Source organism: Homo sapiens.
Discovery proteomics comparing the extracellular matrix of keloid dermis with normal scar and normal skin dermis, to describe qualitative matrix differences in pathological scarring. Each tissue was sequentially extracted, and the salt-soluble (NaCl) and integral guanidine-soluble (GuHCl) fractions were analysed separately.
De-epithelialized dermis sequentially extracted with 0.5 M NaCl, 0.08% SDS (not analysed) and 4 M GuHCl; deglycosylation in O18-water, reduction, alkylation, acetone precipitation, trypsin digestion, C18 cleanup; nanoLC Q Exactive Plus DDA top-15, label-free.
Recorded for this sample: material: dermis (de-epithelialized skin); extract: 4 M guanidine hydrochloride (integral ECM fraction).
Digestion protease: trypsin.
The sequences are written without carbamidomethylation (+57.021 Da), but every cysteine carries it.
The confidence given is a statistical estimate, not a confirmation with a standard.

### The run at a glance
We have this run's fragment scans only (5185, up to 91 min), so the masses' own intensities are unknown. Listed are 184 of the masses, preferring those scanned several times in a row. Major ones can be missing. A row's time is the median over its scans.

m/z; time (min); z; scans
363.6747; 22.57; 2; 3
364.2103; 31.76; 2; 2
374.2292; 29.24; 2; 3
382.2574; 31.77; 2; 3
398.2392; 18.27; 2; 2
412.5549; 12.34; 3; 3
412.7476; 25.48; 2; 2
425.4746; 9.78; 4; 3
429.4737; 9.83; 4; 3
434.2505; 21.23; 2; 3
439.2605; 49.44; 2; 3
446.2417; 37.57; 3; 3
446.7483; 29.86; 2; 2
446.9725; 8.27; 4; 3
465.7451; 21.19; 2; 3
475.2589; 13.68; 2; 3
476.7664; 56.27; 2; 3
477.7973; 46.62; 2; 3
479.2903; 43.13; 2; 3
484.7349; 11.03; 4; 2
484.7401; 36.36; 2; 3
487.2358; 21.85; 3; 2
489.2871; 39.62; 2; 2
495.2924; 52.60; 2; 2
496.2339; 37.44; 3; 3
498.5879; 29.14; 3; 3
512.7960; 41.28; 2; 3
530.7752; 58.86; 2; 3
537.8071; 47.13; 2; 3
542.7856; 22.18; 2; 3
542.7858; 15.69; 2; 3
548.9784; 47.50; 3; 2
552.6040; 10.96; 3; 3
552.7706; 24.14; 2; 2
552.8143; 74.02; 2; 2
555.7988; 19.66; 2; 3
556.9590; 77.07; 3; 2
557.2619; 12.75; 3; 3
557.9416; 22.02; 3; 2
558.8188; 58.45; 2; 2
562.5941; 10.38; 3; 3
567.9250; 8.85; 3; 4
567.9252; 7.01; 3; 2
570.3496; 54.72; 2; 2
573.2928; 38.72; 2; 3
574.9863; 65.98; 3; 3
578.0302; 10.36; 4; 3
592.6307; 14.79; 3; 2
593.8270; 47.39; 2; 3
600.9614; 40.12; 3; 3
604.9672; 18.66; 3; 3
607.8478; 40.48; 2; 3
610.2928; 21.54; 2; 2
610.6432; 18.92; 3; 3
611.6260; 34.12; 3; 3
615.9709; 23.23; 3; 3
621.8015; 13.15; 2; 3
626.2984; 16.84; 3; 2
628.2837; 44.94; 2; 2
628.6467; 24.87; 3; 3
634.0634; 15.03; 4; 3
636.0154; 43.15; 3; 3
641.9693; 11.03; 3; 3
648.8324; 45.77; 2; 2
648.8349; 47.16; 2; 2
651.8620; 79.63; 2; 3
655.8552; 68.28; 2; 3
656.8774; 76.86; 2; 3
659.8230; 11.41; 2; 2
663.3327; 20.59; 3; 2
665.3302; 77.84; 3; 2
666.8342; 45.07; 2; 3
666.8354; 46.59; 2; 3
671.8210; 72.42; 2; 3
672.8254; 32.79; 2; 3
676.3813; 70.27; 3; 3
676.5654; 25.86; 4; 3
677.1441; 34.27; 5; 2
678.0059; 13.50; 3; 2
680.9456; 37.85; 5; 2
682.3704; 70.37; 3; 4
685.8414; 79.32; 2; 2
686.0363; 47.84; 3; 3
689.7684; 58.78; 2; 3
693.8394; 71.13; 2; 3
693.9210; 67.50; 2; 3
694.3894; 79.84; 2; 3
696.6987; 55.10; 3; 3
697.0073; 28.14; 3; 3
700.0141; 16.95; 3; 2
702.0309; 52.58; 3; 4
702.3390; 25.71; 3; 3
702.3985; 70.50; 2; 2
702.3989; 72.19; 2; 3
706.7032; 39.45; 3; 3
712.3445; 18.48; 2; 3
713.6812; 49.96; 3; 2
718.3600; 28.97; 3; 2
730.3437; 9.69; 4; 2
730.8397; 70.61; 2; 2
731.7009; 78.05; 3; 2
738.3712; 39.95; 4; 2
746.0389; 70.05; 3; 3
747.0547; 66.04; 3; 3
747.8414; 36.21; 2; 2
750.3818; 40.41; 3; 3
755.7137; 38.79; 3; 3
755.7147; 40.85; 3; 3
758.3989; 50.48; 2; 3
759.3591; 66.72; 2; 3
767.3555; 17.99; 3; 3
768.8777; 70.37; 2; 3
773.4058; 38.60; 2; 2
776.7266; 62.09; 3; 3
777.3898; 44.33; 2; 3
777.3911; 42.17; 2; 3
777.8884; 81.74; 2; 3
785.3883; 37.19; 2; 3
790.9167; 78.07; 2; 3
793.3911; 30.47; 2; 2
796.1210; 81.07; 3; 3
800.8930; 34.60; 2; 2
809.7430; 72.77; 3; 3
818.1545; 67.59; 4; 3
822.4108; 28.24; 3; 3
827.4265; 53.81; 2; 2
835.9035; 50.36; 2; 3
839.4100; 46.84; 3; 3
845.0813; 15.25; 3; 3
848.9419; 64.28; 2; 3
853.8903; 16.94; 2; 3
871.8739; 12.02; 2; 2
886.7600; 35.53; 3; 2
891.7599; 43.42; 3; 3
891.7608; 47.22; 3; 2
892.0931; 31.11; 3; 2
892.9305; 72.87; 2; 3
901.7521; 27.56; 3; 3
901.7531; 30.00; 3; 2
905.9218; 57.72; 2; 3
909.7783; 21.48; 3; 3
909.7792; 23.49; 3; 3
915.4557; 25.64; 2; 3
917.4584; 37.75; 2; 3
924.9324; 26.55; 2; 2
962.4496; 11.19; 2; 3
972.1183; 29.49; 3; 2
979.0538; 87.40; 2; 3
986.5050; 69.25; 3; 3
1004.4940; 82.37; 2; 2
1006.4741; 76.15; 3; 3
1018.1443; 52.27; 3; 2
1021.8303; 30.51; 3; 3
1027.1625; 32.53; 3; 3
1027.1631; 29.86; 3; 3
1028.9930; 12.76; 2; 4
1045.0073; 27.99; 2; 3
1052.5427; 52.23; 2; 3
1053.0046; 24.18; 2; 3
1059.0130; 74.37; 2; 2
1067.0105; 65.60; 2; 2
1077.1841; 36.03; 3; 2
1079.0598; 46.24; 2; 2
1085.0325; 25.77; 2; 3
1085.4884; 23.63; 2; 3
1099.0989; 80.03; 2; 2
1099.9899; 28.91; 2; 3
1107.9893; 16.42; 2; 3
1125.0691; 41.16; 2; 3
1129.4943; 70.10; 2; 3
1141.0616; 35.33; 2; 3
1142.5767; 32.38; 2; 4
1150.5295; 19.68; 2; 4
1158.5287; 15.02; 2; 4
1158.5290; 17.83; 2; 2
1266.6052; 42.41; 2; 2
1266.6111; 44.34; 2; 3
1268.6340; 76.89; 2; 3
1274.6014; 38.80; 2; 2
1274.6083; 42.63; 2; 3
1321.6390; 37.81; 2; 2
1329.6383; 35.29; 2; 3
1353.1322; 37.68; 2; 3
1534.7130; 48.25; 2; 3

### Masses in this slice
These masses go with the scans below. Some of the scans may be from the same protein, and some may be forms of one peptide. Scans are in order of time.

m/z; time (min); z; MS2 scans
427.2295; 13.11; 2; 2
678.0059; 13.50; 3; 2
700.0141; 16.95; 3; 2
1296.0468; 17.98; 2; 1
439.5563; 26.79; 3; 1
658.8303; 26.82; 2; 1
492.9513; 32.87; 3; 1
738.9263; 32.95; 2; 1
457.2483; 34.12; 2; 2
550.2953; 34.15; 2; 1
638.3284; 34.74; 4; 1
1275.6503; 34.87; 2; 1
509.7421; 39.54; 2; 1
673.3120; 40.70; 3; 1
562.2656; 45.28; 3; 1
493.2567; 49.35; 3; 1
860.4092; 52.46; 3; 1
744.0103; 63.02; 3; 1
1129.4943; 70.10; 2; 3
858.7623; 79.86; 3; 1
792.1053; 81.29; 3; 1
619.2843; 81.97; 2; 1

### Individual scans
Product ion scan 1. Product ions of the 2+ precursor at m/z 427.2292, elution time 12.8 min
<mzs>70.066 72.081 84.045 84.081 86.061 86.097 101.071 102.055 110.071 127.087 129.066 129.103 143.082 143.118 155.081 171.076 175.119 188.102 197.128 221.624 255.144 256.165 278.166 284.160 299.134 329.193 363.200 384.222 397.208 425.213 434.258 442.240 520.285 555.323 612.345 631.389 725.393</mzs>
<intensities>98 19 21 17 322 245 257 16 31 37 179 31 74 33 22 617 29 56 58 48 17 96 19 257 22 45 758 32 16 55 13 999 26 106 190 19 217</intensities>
Best candidate: GSPGLP(+15.99)GPR
How sure: moderate
Not ruled out: none close
From: Collagen alpha-1(VII) chain (COL7A1, Q02388), if the peptide is right
Annotation: 175.12 = y1 | 329.19 = y3 | 442.24 = y4 | 221.62 = y4++ | 555.32 = y5 | 278.17 = y5++ | 612.35 = y6 | 299.13 = b4 | 255.14 = y2-NH3 | 425.21 = y4-NH3 | 284.16 = int. GLP(+15.99) | 70.07 = imm(P) | 86.10 = imm(L/I)

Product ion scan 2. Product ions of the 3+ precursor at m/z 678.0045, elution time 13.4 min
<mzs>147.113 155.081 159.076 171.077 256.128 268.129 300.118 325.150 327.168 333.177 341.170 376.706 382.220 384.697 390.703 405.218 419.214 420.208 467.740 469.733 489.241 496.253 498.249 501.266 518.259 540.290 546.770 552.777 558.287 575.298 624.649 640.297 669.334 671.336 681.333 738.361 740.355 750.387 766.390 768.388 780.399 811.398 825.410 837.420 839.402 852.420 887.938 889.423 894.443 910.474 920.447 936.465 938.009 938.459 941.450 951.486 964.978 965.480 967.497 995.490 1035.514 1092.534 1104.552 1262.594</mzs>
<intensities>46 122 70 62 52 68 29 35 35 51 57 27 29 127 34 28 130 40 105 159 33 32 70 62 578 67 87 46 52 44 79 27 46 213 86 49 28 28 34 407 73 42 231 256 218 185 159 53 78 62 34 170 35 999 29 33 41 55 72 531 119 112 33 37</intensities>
Best candidate: unassigned

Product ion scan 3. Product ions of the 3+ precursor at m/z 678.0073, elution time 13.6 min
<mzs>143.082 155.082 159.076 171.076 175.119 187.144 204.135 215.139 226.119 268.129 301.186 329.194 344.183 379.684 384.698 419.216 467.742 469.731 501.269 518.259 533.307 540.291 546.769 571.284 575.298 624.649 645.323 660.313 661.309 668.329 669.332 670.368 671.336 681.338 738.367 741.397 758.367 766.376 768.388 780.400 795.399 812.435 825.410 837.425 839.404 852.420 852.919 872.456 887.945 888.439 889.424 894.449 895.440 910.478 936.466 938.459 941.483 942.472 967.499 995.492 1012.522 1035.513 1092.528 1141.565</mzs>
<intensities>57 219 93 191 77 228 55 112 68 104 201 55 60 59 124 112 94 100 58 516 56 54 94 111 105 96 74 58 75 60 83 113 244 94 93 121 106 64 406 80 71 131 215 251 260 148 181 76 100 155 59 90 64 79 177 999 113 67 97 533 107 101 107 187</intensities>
Best candidate: unknown

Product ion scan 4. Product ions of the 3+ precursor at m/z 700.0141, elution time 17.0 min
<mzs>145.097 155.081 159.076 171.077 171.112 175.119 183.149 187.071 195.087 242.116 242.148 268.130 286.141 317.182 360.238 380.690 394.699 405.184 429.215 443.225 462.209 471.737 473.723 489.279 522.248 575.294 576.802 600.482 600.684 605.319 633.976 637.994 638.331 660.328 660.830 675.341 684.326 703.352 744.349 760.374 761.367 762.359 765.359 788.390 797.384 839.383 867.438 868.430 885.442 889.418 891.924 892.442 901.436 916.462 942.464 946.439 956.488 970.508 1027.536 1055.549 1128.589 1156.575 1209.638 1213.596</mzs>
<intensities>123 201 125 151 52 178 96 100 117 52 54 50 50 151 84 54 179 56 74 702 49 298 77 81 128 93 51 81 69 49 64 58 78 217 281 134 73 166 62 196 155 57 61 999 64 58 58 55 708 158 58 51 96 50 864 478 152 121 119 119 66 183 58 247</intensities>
Best candidate: QQSSVTVSEPLAPNQEEVR
How sure: moderate
Not ruled out: none close
From: AT-rich interactive domain-containing protein 4B (ARID4B, Q4LE39), if the peptide is right
Annotation: 175.12 = y1 | 660.33 = y5 | 942.46 = y8 | 471.74 = y8++ | 1055.55 = y9 | 576.80 = y10++ | 946.44 = b9 | 1156.58 = b11 | 1128.59 = a11

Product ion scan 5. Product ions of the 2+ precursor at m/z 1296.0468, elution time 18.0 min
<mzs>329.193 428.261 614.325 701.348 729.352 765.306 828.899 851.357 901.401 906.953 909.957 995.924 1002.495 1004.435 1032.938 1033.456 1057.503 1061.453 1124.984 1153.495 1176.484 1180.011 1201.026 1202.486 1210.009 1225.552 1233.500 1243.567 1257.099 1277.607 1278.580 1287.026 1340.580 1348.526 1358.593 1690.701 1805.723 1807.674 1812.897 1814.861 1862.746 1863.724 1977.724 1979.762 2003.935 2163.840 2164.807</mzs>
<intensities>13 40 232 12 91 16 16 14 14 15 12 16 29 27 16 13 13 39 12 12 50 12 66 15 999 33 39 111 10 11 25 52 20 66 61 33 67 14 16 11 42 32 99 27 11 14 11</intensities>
Best candidate: GDP(+15.99)GPSGPP(+15.99)GPP(+15.99)GDDGERGDDGEVGPR
How sure: moderate
Not ruled out: none close
From: Collagen alpha-1(V) chain (COL5A1, P20908), if the peptide is right
Annotation: 329.19 = y3 | 428.26 = y4 | 614.33 = y6 | 729.35 = y7 | 901.40 = y9 | 1057.50 = y10 | 1243.57 = y12 | 1358.59 = y13 | 1004.44 = y20++ | 1032.94 = y21++ | 1124.98 = y23++ | 1153.50 = y24++ | 851.36 = b10 | 1061.45 = b12 | 1233.50 = b14 | 1348.53 = b15 | 1690.70 = b18 | 1862.75 = b20 | 2163.84 = b23 | 1225.55 = y12-H2O | 1340.58 = y13-H2O | 995.92 = y20-NH3++ | 1201.03 = y25-H2O++ | 1033.46 = a12

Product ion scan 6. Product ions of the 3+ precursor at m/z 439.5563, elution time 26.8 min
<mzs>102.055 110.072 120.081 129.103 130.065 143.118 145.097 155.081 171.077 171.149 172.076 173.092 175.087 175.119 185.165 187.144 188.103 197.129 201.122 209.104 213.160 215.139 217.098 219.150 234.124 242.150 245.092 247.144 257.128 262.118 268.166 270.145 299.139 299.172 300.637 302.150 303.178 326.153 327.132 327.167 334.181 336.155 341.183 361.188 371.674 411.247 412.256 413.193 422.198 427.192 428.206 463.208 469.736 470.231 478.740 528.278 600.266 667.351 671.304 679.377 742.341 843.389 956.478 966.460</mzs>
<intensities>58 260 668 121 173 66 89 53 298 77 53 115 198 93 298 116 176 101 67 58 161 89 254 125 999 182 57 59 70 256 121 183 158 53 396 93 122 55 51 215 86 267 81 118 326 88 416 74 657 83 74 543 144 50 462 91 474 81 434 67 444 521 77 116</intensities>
Best candidate: NFVLTAAHCAGR
How sure: very high
Not ruled out: none close
From: Chymase (CMA1, P23946)
Annotation: 175.12 = y1 | 303.18 = y3 | 463.21 = y4 | 600.27 = y5 | 300.64 = y5++ | 671.30 = y6 | 336.16 = y6++ | 742.34 = y7 | 371.67 = y7++ | 843.39 = y8 | 422.20 = y8++ | 956.48 = y9 | 478.74 = y9++ | 528.28 = y10++ | 262.12 = b2 | 361.19 = b3 | 413.19 = y8-H2O++ | 469.74 = y9-H2O++ | 470.23 = y9-NH3++ | 245.09 = b2-NH3 | 234.12 = a2 | 145.10 = int. TA-CO | 155.08 = int. TA-H2O | 173.09 = int. TA | 185.17 = int. VL-CO | 187.14 = int. LT-CO | 197.13 = int. LT-H2O | 209.10 = int. AH | 213.16 = int. VL | 215.14 = int. LT | 219.15 = int. FV-CO | 247.14 = int. FV | 110.07 = imm(H) | 120.08 = imm(F)

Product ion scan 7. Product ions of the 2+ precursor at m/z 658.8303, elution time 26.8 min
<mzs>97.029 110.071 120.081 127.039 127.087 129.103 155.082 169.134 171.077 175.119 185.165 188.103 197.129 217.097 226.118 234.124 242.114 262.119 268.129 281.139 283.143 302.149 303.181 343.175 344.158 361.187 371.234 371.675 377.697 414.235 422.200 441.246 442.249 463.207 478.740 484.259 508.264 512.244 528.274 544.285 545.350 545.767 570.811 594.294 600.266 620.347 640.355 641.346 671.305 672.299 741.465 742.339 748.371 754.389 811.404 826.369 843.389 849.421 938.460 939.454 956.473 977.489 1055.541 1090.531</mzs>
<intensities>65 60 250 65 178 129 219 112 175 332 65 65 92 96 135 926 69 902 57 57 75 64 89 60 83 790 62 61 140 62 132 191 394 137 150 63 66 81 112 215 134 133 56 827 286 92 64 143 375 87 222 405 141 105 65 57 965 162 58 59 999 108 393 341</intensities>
Same neutral mass as scan 6, at another charge and at about the same time. Shared peaks include scan 6's y6, y7, y7++, y8, y8++, y9, y9++ and y10++.
Best candidate: NFVLTAAHCAGR
How sure: very high
Not ruled out: none close
From: Chymase (CMA1, P23946)
Annotation: 175.12 = y1 | 303.18 = y3 | 463.21 = y4 | 600.27 = y5 | 671.31 = y6 | 742.34 = y7 | 371.68 = y7++ | 843.39 = y8 | 422.20 = y8++ | 956.47 = y9 | 478.74 = y9++ | 1055.54 = y10 | 528.27 = y10++ | 262.12 = b2 | 361.19 = b3 | 826.37 = y8-NH3 | 938.46 = y9-H2O | 939.45 = y9-NH3 | 343.18 = b3-H2O | 344.16 = b3-NH3 | 234.12 = a2 | 110.07 = imm(H) | 120.08 = imm(F)

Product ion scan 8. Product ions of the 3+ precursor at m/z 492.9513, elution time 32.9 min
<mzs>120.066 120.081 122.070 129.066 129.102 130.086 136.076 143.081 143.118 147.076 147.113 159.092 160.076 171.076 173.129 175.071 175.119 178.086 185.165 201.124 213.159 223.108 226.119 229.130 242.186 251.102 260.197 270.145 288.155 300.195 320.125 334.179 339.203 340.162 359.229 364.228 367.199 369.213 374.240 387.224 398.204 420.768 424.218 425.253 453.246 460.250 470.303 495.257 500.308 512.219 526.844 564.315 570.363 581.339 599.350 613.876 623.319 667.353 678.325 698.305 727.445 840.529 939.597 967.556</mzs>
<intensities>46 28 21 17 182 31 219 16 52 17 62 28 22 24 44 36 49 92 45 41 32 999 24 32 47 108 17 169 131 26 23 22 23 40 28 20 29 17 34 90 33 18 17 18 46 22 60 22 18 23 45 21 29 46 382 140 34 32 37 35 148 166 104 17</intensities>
Best candidate: SYSSIVLKPQNIK
How sure: very high
Not ruled out: none close
From: Extracellular matrix protein 2 (ECM2, O94769)
Annotation: 147.11 = y1 | 260.20 = y2 | 374.24 = y3 | 599.35 = y5 | 727.45 = y6 | 364.23 = y6++ | 840.53 = y7 | 420.77 = y7++ | 939.60 = y8 | 470.30 = y8++ | 526.84 = y9++ | 570.36 = y10++ | 613.88 = y11++ | 251.10 = b2 | 129.10 = y1-H2O | 130.09 = y1-NH3 | 242.19 = y2-H2O | 320.13 = b3-H2O | 223.11 = a2 | 147.08 = int. SS-CO | 173.13 = int. SI-CO | 175.07 = int. SS | 185.17 = int. IV-CO | 201.12 = int. SI | 213.16 = int. IV | 226.12 = int. PQ | 270.15 = int. SSI-H2O | 288.16 = int. SSI | 340.16 = int. PQN | 387.22 = int. SSIV | 453.25 = int. PQNI | 136.08 = imm(Y)

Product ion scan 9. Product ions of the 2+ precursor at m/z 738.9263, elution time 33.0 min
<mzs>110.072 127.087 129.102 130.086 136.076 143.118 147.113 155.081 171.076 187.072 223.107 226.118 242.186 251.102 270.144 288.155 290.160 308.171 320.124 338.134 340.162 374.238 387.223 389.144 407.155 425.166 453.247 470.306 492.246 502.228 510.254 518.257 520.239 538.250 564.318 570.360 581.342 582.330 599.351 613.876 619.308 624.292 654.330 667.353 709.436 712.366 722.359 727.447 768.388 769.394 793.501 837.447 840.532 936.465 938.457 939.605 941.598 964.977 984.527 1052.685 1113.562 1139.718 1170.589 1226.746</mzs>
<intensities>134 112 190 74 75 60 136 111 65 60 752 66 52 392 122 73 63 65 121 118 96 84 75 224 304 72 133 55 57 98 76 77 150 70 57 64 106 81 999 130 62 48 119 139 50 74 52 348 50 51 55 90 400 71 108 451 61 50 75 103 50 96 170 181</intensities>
The same neutral mass as scan 8, in a different charge state and at about the same time. Recurring here: scan 8's y3, y5, y6, y7, y8, y8++, y10++ and y11++.
Best candidate: SYSSIVLKPQNIK
How sure: very high
Not ruled out: none close
From: Extracellular matrix protein 2 (ECM2, O94769)
Annotation: 147.11 = y1 | 374.24 = y3 | 599.35 = y5 | 727.45 = y6 | 840.53 = y7 | 939.61 = y8 | 470.31 = y8++ | 1052.69 = y9 | 1139.72 = y10 | 570.36 = y10++ | 1226.75 = y11 | 613.88 = y11++ | 251.10 = b2 | 338.13 = b3 | 425.17 = b4 | 538.25 = b5 | 129.10 = y1-H2O | 130.09 = y1-NH3 | 242.19 = y2-H2O | 582.33 = y5-NH3 | 320.12 = b3-H2O | 407.16 = b4-H2O | 520.24 = b5-H2O | 619.31 = b6-H2O | 223.11 = a2 | 510.25 = a5 | 226.12 = int. PQ | 270.14 = int. SSI-H2O | 288.16 = int. SSI | 340.16 = int. PQN | 387.22 = int. SSIV | 453.25 = int. PQNI | 136.08 = imm(Y)

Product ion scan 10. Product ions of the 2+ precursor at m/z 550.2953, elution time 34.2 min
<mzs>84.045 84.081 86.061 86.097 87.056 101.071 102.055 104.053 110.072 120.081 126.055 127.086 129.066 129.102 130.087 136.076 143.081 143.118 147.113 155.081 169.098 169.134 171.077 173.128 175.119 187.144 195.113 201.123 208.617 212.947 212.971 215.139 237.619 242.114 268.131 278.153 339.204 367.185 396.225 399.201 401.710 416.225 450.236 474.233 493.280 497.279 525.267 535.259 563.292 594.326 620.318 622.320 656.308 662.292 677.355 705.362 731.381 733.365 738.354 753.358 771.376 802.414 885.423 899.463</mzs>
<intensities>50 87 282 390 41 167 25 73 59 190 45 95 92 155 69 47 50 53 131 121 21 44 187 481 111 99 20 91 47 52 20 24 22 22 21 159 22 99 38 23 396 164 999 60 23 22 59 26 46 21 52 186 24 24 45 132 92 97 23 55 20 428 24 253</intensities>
Best candidate: SIPPGIQEMK
How sure: very high
Not ruled out: none close
From: Extracellular matrix protein 2 (ECM2, O94769)
Annotation: 147.11 = y1 | 278.15 = y2 | 535.26 = y4 | 705.36 = y6 | 802.41 = y7 | 401.71 = y7++ | 899.46 = y8 | 450.24 = y8++ | 201.12 = b2 | 129.10 = y1-H2O | 130.09 = y1-NH3 | 173.13 = a2 | 127.09 = int. PG-CO | 155.08 = int. PG | 195.11 = int. PP | 396.23 = int. PGIQ | 493.28 = int. PPGIQ | 525.27 = int. PGIQE | 622.32 = int. PPGIQE | 656.31 = int. PGIQEM | 84.05 = imm(E-H2O) | 84.08 = imm(K-NH3) | 86.10 = imm(L/I) | 101.07 = imm(Q) | 102.06 = imm(E) | 104.05 = imm(M)

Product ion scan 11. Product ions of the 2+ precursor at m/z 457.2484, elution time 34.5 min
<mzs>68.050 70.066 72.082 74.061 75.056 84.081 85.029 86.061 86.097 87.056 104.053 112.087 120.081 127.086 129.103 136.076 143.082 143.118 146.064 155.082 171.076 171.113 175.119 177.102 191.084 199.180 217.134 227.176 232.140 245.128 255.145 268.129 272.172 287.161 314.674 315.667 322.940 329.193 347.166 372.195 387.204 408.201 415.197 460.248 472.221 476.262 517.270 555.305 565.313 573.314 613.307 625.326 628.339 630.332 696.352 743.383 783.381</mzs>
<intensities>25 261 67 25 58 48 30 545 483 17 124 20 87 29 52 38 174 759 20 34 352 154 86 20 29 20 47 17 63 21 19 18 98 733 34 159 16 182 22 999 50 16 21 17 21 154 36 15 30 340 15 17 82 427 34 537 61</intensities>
Best candidate: GIP(+15.99)GPFGPR
How sure: very low
Not ruled out: GIP(+15.99)GFPGPR [very low]; GLP(+15.99)GFPGPR [very low]
Annotation (top candidate): 175.12 = y1 | 272.17 = y2 | 329.19 = y3 | 476.26 = y4 | 573.31 = y5 | 287.16 = y5++ | 630.33 = y6 | 743.38 = y7 | 372.20 = y7++ | 171.11 = b2 | 255.15 = y2-NH3 | 613.31 = y6-NH3 | 143.12 = a2 | 127.09 = int. GP-CO | 143.08 = int. P(+15.99)G-CO | 155.08 = int. GP | 171.08 = int. P(+15.99)G | 217.13 = int. PF-CO | 245.13 = int. PF | 268.13 = int. P(+15.99)GP | 415.20 = int. P(+15.99)GPF | 472.22 = int. P(+15.99)GPFG | 70.07 = imm(P) | 86.10 = imm(L/I) | 112.09 = imm(R-NH3) | 120.08 = imm(F)

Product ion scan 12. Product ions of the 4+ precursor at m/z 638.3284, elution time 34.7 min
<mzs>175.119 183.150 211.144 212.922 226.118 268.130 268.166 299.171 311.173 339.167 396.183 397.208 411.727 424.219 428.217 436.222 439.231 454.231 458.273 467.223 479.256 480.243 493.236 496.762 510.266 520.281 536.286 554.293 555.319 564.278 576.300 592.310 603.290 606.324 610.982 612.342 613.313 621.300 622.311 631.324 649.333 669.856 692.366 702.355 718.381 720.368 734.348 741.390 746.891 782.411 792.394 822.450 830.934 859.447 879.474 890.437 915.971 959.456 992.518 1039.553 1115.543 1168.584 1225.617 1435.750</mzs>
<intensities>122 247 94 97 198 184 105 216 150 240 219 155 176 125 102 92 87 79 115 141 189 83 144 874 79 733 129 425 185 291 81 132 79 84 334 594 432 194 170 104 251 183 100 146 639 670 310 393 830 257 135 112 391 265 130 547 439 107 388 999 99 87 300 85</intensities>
Best candidate: VGPP(+15.99)GPAGAP(+15.99)GPAGPLGEP(+15.99)GKEGPP(+15.99)GLR
How sure: moderate
Not ruled out: none close
From: Collagen alpha-2(V) chain (COL5A2, P05997), if the peptide is right
Annotation: 175.12 = y1 | 458.27 = y4 | 612.34 = y6 | 741.39 = y7 | 1039.55 = y10 | 520.28 = y10++ | 1225.62 = y12 | 613.31 = y12++ | 669.86 = y13++ | 1435.75 = y14 | 718.38 = y14++ | 479.26 = y14+++ | 746.89 = y15++ | 782.41 = y16++ | 830.93 = y17++ | 554.29 = y17+++ | 859.45 = y18++ | 915.97 = y19++ | 610.98 = y19+++ | 424.22 = b5 | 592.31 = b7 | 649.33 = b8 | 720.37 = b9 | 890.44 = b11 | 1115.54 = b14 | 631.32 = b8-H2O | 702.36 = b9-H2O | 183.15 = int. PL-CO | 211.14 = int. PL | 226.12 = int. GPA | 268.13 = int. GPP(+15.99) | 268.17 = int. GPL | 299.17 = int. P(+15.99)GK | 339.17 = int. P(+15.99)GPA | 397.21 = int. PLGE | 428.22 = int. EP(+15.99)GK | 436.22 = int. PP(+15.99)GPA | 467.22 = int. P(+15.99)GPAGA

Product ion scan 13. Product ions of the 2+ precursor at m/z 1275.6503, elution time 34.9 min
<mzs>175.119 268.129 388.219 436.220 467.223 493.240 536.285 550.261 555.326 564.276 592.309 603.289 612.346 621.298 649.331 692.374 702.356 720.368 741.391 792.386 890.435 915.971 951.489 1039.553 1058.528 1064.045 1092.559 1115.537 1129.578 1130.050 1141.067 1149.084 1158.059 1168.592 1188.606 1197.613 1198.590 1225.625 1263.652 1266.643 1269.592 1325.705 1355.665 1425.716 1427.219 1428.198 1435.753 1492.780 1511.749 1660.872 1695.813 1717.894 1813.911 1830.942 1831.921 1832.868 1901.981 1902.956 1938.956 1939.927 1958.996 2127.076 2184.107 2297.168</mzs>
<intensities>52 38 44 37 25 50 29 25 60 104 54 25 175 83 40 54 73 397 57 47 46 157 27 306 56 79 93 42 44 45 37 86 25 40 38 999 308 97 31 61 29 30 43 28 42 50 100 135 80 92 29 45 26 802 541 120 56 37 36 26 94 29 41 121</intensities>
Best candidate: VGPP(+15.99)GPAGAP(+15.99)GPAGPLGEP(+15.99)GKEGPP(+15.99)GLR
How sure: moderate
Not ruled out: none close
From: Collagen alpha-2(V) chain (COL5A2, P05997), if the peptide is right
Annotation: 175.12 = y1 | 555.33 = y5 | 612.35 = y6 | 741.39 = y7 | 1039.55 = y10 | 1168.59 = y11 | 1225.63 = y12 | 1435.75 = y14 | 1492.78 = y15 | 1660.87 = y17 | 1717.89 = y18 | 1830.94 = y19 | 915.97 = y19++ | 1901.98 = y20 | 951.49 = y20++ | 1959.00 = y21 | 2127.08 = y23 | 1064.05 = y23++ | 2184.11 = y24 | 1092.56 = y24++ | 2297.17 = y25 | 1149.08 = y25++ | 1197.61 = y26++ | 592.31 = b7 | 649.33 = b8 | 720.37 = b9 | 890.44 = b11 | 1058.53 = b13 | 1115.54 = b14 | 1511.75 = b18 | 1938.96 = b22 | 1188.61 = b27++ | 1813.91 = y19-NH3 | 702.36 = b9-H2O | 692.37 = a9 | 1266.64 = p-H2O++ | 268.13 = int. GPP(+15.99) | 436.22 = int. PP(+15.99)GPA | 467.22 = int. P(+15.99)GPAGA | 493.24 = int. PP(+15.99)GPAG

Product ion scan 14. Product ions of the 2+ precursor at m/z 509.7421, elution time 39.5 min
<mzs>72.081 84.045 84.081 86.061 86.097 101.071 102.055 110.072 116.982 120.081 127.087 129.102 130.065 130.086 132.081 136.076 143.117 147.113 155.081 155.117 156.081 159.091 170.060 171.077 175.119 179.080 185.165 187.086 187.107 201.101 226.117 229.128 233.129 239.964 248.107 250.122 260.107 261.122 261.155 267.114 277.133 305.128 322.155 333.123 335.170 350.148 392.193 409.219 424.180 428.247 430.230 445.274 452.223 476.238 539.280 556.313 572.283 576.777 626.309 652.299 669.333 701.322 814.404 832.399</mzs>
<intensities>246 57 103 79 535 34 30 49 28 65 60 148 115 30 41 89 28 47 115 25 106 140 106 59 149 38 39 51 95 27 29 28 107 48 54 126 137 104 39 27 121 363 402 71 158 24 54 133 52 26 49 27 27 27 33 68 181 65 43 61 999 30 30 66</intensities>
Best candidate: WYPYYAR
How sure: very high
Not ruled out: none close
From: EGF-like repeat and discoidin I-like domain-containing protein 3 (EDIL3, O43854)
Annotation: 175.12 = y1 | 409.22 = y3 | 572.28 = y4 | 669.33 = y5 | 335.17 = y5++ | 832.40 = y6 | 350.15 = b2 | 229.13 = y2-NH3 | 392.19 = y3-NH3 | 322.16 = a2 | 136.08 = imm(Y) | 159.09 = imm(W)

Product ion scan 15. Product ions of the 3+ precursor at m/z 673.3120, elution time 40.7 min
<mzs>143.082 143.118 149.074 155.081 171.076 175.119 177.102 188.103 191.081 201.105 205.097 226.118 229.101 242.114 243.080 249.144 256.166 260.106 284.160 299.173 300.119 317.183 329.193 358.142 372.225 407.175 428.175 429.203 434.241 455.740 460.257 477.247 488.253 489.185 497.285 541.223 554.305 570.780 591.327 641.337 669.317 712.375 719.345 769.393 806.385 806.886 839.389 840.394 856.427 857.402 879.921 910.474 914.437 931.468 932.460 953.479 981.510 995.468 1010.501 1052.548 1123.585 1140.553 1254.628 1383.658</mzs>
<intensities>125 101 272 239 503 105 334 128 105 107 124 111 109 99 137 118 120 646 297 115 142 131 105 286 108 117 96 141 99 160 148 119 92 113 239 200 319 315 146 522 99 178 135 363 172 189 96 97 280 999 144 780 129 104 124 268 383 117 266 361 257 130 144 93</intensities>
Best candidate: MQFPMEMAAAP(+15.99)GRP(+15.99)GPP(+15.99)GK
How sure: low
Not ruled out: none close
From: Collagen alpha-1(XVI) chain (COL16A1, Q07092), if the peptide is right
Annotation: 317.18 = y3 | 910.47 = y9 | 455.74 = y9++ | 981.51 = y10 | 1052.55 = y11 | 1123.59 = y12 | 1254.63 = y13 | 1383.66 = y14 | 806.39 = y16++ | 879.92 = y17++ | 260.11 = b2 | 407.18 = b3 | 299.17 = y3-H2O | 243.08 = b2-NH3 | 242.11 = int. AP(+15.99)G | 358.14 = int. PME | 489.19 = int. PMEM | 806.89 = y16++ iso1

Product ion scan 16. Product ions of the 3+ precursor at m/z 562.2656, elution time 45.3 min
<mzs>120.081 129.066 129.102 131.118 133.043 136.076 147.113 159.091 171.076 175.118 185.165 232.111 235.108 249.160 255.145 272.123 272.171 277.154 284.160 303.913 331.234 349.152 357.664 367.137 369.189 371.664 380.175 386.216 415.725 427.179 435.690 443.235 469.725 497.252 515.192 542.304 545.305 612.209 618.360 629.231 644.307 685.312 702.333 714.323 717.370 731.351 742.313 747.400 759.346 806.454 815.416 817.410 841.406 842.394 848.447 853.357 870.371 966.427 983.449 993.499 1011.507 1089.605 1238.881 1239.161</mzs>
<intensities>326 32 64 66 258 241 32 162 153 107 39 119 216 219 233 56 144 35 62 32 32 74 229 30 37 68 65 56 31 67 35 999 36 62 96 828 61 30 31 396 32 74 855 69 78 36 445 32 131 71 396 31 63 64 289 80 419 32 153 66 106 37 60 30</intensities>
Best candidate: DFDHNLQLCVGNPR
How sure: very high
Not ruled out: none close
From: Chymase (CMA1, P23946)
Annotation: 175.12 = y1 | 272.17 = y2 | 386.22 = y3 | 443.24 = y4 | 542.30 = y5 | 702.33 = y6 | 815.42 = y7 | 515.19 = b4 | 629.23 = b5 | 742.31 = b6 | 371.66 = b6++ | 870.37 = b7 | 435.69 = b7++ | 983.45 = b8 | 255.15 = y2-NH3 | 369.19 = y3-NH3 | 685.31 = y6-NH3 | 612.21 = b5-NH3 | 427.18 = b7-NH3++ | 966.43 = b8-NH3 | 235.11 = a2 | 714.32 = a6 | 367.14 = int. DHN | 120.08 = imm(F) | 133.04 = imm(C(cam))

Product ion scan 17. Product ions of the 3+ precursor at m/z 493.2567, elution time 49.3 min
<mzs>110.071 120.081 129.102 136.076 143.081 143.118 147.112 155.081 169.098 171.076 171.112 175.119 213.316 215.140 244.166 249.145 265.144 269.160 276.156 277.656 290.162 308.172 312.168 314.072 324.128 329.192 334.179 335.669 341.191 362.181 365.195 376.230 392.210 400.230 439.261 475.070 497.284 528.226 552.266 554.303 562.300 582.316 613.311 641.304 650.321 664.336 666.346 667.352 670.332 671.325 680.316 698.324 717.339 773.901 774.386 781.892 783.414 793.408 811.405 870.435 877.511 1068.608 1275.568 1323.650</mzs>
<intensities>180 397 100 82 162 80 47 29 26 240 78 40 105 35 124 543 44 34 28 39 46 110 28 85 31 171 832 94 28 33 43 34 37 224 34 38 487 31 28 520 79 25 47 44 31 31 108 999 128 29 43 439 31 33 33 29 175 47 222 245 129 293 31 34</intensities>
Best candidate: no reliable match

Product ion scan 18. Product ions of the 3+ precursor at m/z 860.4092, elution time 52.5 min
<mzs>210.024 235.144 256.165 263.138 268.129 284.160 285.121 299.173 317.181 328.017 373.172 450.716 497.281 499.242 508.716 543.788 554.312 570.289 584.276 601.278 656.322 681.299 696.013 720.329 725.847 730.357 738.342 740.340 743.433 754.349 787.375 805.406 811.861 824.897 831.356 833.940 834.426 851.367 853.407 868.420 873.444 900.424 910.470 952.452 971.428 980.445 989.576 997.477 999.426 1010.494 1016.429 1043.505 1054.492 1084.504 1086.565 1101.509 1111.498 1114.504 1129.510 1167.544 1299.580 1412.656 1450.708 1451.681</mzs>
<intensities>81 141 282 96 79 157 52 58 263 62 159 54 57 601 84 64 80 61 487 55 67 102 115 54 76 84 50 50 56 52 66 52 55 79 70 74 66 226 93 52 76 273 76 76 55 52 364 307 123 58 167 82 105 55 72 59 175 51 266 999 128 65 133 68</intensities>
Best candidate: MGATGPMGQQGIP(+15.99)GIP(+15.99)GPP(+15.99)GPMGQP(+15.99)GK
How sure: low
Not ruled out: none close
From: Collagen alpha-1(XVI) chain (COL16A1, Q07092), if the peptide is right
Annotation: 317.18 = y3 | 730.36 = y7 | 787.38 = y8 | 900.42 = y9 | 450.72 = y9++ | 997.48 = y10 | 499.24 = y10++ | 1054.49 = y11 | 1167.54 = y12 | 584.28 = y12++ | 1450.71 = y15 | 725.85 = y15++ | 831.36 = b9 | 1016.43 = b11 | 1129.51 = b12 | 1299.58 = b14 | 1412.66 = b15 | 299.17 = y3-H2O | 980.45 = y10-NH3 | 1101.51 = y23-NH3++ | 1111.50 = b12-H2O | 268.13 = int. P(+15.99)GP | 284.16 = int. GIP(+15.99)

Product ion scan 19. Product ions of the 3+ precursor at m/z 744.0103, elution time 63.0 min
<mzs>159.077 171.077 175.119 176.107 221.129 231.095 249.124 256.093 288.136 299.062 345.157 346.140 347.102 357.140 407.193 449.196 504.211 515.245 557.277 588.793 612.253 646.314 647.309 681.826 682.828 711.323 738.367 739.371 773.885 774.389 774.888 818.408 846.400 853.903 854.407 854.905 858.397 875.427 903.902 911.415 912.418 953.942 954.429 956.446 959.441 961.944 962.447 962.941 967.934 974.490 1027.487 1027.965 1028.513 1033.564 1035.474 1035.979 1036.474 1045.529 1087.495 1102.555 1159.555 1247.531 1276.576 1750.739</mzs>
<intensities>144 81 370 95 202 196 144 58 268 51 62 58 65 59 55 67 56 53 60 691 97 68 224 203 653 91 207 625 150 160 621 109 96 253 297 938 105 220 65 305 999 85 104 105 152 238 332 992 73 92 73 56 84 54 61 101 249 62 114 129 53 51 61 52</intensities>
Best candidate: GTFTDCALAN(+0.98)MTEQIRQDR at M+2
How sure: high
Not ruled out: none close
From: Collagen alpha-2(VI) chain (COL6A2, P12110)
Annotation: 175.12 = y1 | 588.79 = y9++ | 681.83 = y11++ | 738.37 = y12++ | 773.89 = y13++ | 853.90 = y14++ | 911.42 = y15++ | 961.94 = y16++ | 1035.47 = y17++ | 159.08 = b2 | 407.19 = b4 | 557.28 = y4-NH3 | 1028.51 = y8-NH3 | 1159.56 = y9-NH3 | 288.14 = b3-H2O | 504.21 = b5-H2O | 345.16 = int. CAL | 347.10 = int. DCA | 774.39 = y13++ iso1 | 774.89 = y13++ iso2 | 854.41 = y14++ iso1 | 854.91 = y14++ iso2 | 962.45 = y16++ iso1 | 962.94 = y16++ iso2 | 1035.98 = y17++ iso1 | 1036.47 = y17++ iso2

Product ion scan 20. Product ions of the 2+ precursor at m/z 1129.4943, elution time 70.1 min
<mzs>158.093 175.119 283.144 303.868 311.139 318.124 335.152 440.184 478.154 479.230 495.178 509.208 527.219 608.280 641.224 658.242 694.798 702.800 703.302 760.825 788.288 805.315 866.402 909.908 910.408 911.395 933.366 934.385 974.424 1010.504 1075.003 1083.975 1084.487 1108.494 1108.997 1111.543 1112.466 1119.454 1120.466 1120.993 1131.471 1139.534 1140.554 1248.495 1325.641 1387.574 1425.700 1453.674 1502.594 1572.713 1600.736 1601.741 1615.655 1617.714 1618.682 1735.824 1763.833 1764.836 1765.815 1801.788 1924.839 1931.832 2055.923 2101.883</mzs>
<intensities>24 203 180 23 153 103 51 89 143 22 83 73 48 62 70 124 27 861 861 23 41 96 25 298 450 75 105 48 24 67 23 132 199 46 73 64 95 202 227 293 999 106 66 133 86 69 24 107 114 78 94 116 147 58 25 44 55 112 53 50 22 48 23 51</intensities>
Best candidate: YFESVLDREWQFYCCR
How sure: very high
Not ruled out: none close
From: Dermatopontin (DPT, Q07507)
Annotation: 175.12 = y1 | 335.15 = y2 | 495.18 = y3 | 658.24 = y4 | 805.32 = y5 | 933.37 = y6 | 1119.45 = y7 | 1248.50 = y8 | 702.80 = y9++ | 866.40 = y12++ | 909.91 = y13++ | 974.42 = y14++ | 311.14 = b2 | 440.18 = b3 | 527.22 = b4 | 1010.50 = b8 | 1139.53 = b9 | 1325.64 = b10 | 1453.67 = b11 | 1600.74 = b12 | 1763.83 = b13 | 158.09 = y1-NH3 | 318.12 = y2-NH3 | 478.15 = y3-NH3 | 641.22 = y4-NH3 | 788.29 = y5-NH3 | 1387.57 = y9-NH3 | 1502.59 = y10-NH3 | 1615.66 = y11-NH3 | 1801.79 = y13-NH3 | 509.21 = b4-H2O | 608.28 = b5-H2O | 283.14 = a2 | 1111.54 = a9 | 1735.82 = a13 | 1120.47 = p-H2O++ | 1120.99 = p-NH3++ | 703.30 = y9++ iso1 | 910.41 = y13++ iso1 | 1601.74 = b12 iso1 | 1764.84 = b13 iso1

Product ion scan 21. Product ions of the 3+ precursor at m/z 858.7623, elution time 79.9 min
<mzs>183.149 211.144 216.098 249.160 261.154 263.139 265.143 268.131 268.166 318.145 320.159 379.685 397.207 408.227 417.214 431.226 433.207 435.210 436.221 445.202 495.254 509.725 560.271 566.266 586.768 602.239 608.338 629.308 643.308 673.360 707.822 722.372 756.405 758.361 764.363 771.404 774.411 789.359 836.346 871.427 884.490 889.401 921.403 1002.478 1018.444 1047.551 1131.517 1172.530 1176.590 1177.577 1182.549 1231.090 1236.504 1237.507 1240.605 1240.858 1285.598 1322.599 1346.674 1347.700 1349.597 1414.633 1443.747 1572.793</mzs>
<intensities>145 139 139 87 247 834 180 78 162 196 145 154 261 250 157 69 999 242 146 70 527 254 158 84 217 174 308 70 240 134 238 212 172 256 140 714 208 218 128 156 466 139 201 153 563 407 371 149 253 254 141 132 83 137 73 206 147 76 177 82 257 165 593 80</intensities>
Best candidate: IPGYVFGHMEPGLEYLYLSFNK
How sure: very high
Not ruled out: none close
From: Extracellular matrix protein 2 (ECM2, O94769)
Annotation: 261.15 = y2 | 408.23 = y3 | 495.25 = y4 | 608.34 = y5 | 771.40 = y6 | 884.49 = y7 | 1047.55 = y8 | 1176.59 = y9 | 1346.67 = y11 | 1443.75 = y12 | 722.37 = y12++ | 1572.79 = y13 | 1182.55 = y20++ | 1231.09 = y21++ | 211.14 = b2 | 268.17 = b3 | 431.23 = b4 | 436.22 = b8++ | 1002.48 = b9 | 1131.52 = b10 | 566.27 = b10++ | 1285.60 = b12 | 643.31 = b12++ | 764.36 = b14++ | 183.15 = a2 | 263.14 = int. YV | 318.15 = int. PGY | 320.16 = int. GYV | 397.21 = int. EPGL | 417.21 = int. PGYV | 560.27 = int. PGLEY

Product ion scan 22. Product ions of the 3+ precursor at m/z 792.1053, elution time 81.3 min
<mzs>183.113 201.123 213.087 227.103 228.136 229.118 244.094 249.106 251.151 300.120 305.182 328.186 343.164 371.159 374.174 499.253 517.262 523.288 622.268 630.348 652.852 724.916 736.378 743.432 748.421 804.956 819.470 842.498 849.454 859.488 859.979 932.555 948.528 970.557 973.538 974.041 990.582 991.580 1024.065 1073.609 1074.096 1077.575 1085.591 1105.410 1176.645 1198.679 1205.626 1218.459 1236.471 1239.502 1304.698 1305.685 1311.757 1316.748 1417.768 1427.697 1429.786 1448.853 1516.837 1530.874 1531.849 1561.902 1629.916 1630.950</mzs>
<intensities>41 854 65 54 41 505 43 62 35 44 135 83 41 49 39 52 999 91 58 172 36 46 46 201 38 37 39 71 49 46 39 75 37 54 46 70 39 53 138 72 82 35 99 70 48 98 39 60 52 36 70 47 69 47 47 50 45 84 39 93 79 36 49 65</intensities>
Best candidate: DIVTNNGVIHLIDQVLIPDSAK
How sure: very high
Not ruled out: none close
From: Periostin (POSTN, Q15063)
Annotation: 305.18 = y3 | 517.26 = y5 | 630.35 = y6 | 743.43 = y7 | 842.50 = y8 | 970.56 = y9 | 1085.59 = y10 | 1198.68 = y11 | 1311.76 = y12 | 724.92 = y13++ | 1561.90 = y14 | 859.49 = y16++ | 973.54 = y18++ | 1024.07 = y19++ | 1073.61 = y20++ | 229.12 = b2 | 328.19 = b3 | 1176.65 = b11 | 499.25 = y5-H2O | 201.12 = a2 | 213.09 = int. PD | 228.14 = int. QV | 244.09 = int. DQ | 251.15 = int. IH | 300.12 = int. PDS | 343.16 = int. DQV | 371.16 = int. PDSA | 974.04 = y18++ iso1

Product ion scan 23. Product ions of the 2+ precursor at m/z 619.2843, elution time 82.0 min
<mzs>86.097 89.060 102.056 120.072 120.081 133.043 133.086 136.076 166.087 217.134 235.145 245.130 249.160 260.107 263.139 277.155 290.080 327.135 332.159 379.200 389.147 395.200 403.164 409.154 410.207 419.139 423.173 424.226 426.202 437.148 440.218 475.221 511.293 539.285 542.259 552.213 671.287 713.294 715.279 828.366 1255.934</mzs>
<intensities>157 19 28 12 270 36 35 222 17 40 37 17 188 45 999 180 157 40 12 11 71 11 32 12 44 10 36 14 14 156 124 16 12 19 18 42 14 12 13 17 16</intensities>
Best candidate: LYYVCEFPF
How sure: very high
Not ruled out: none close
From: C-type lectin domain family 11 member A (CLEC11A, Q9Y240)
Annotation: 166.09 = y1 | 263.14 = y2 | 410.21 = y3 | 277.16 = b2 | 440.22 = b3 | 539.29 = b4 | 828.37 = b6 | 245.13 = y2-H2O | 249.16 = a2 | 511.29 = a4 | 260.11 = int. VC | 290.08 = int. CE | 327.14 = int. YY | 389.15 = int. VCE | 419.14 = int. CEF-H2O | 423.17 = int. YVC | 426.20 = int. YYV | 437.15 = int. CEF | 552.21 = int. YVCE | 86.10 = imm(L/I) | 102.06 = imm(E) | 120.08 = imm(F) | 133.04 = imm(C(cam)) | 136.08 = imm(Y)

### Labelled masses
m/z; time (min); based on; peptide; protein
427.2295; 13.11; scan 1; GSPGLP(+15.99)GPR (uncertain); COL7A1, if the peptide is right
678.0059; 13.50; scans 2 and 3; unlabelled; -
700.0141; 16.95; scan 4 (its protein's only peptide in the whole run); QQSSVTVSEPLAPNQEEVR (uncertain); ARID4B, if the peptide is right (rests on one peptide)
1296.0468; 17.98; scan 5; GDP(+15.99)GPSGPP(+15.99)GPP(+15.99)GDDGERGDDGEVGPR (uncertain); COL5A1, if the peptide is right
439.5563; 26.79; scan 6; NFVLTAAHCAGR; CMA1
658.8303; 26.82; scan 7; NFVLTAAHCAGR; CMA1
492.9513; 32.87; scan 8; SYSSIVLKPQNIK; ECM2
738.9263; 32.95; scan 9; SYSSIVLKPQNIK; ECM2
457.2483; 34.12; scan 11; GIP(+15.99)GPFGPR (only a guess); -
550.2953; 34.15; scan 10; SIPPGIQEMK; ECM2
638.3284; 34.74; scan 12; VGPP(+15.99)GPAGAP(+15.99)GPAGPLGEP(+15.99)GKEGPP(+15.99)GLR (uncertain); COL5A2, if the peptide is right
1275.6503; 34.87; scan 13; VGPP(+15.99)GPAGAP(+15.99)GPAGPLGEP(+15.99)GKEGPP(+15.99)GLR (uncertain); COL5A2, if the peptide is right
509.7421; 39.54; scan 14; WYPYYAR; EDIL3
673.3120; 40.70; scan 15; MQFPMEMAAAP(+15.99)GRP(+15.99)GPP(+15.99)GK (uncertain); COL16A1, if the peptide is right
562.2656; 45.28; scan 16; DFDHNLQLCVGNPR; CMA1
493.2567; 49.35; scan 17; unlabelled; -
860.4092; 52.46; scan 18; MGATGPMGQQGIP(+15.99)GIP(+15.99)GPP(+15.99)GPMGQP(+15.99)GK (only a guess); COL16A1, if the peptide is right
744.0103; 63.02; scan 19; GTFTDCALAN(+0.98)MTEQIRQDR at M+2; COL6A2
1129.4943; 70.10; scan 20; YFESVLDREWQFYCCR; DPT
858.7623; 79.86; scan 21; IPGYVFGHMEPGLEYLYLSFNK; ECM2
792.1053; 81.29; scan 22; DIVTNNGVIHLIDQVLIPDSAK; POSTN
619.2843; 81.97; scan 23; LYYVCEFPF; CLEC11A

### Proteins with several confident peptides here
- Scans 6, 7 and 16: 2 peptides of Chymase (CMA1, P23946). These scans cover residues 59-70 and 180-193 of its 247 residues.
- Scans 8, 9, 10 and 21: 3 peptides of Extracellular matrix protein 2 (ECM2, O94769). These scans cover residues 571-592, 622-631 and 687-699 of its 699 residues.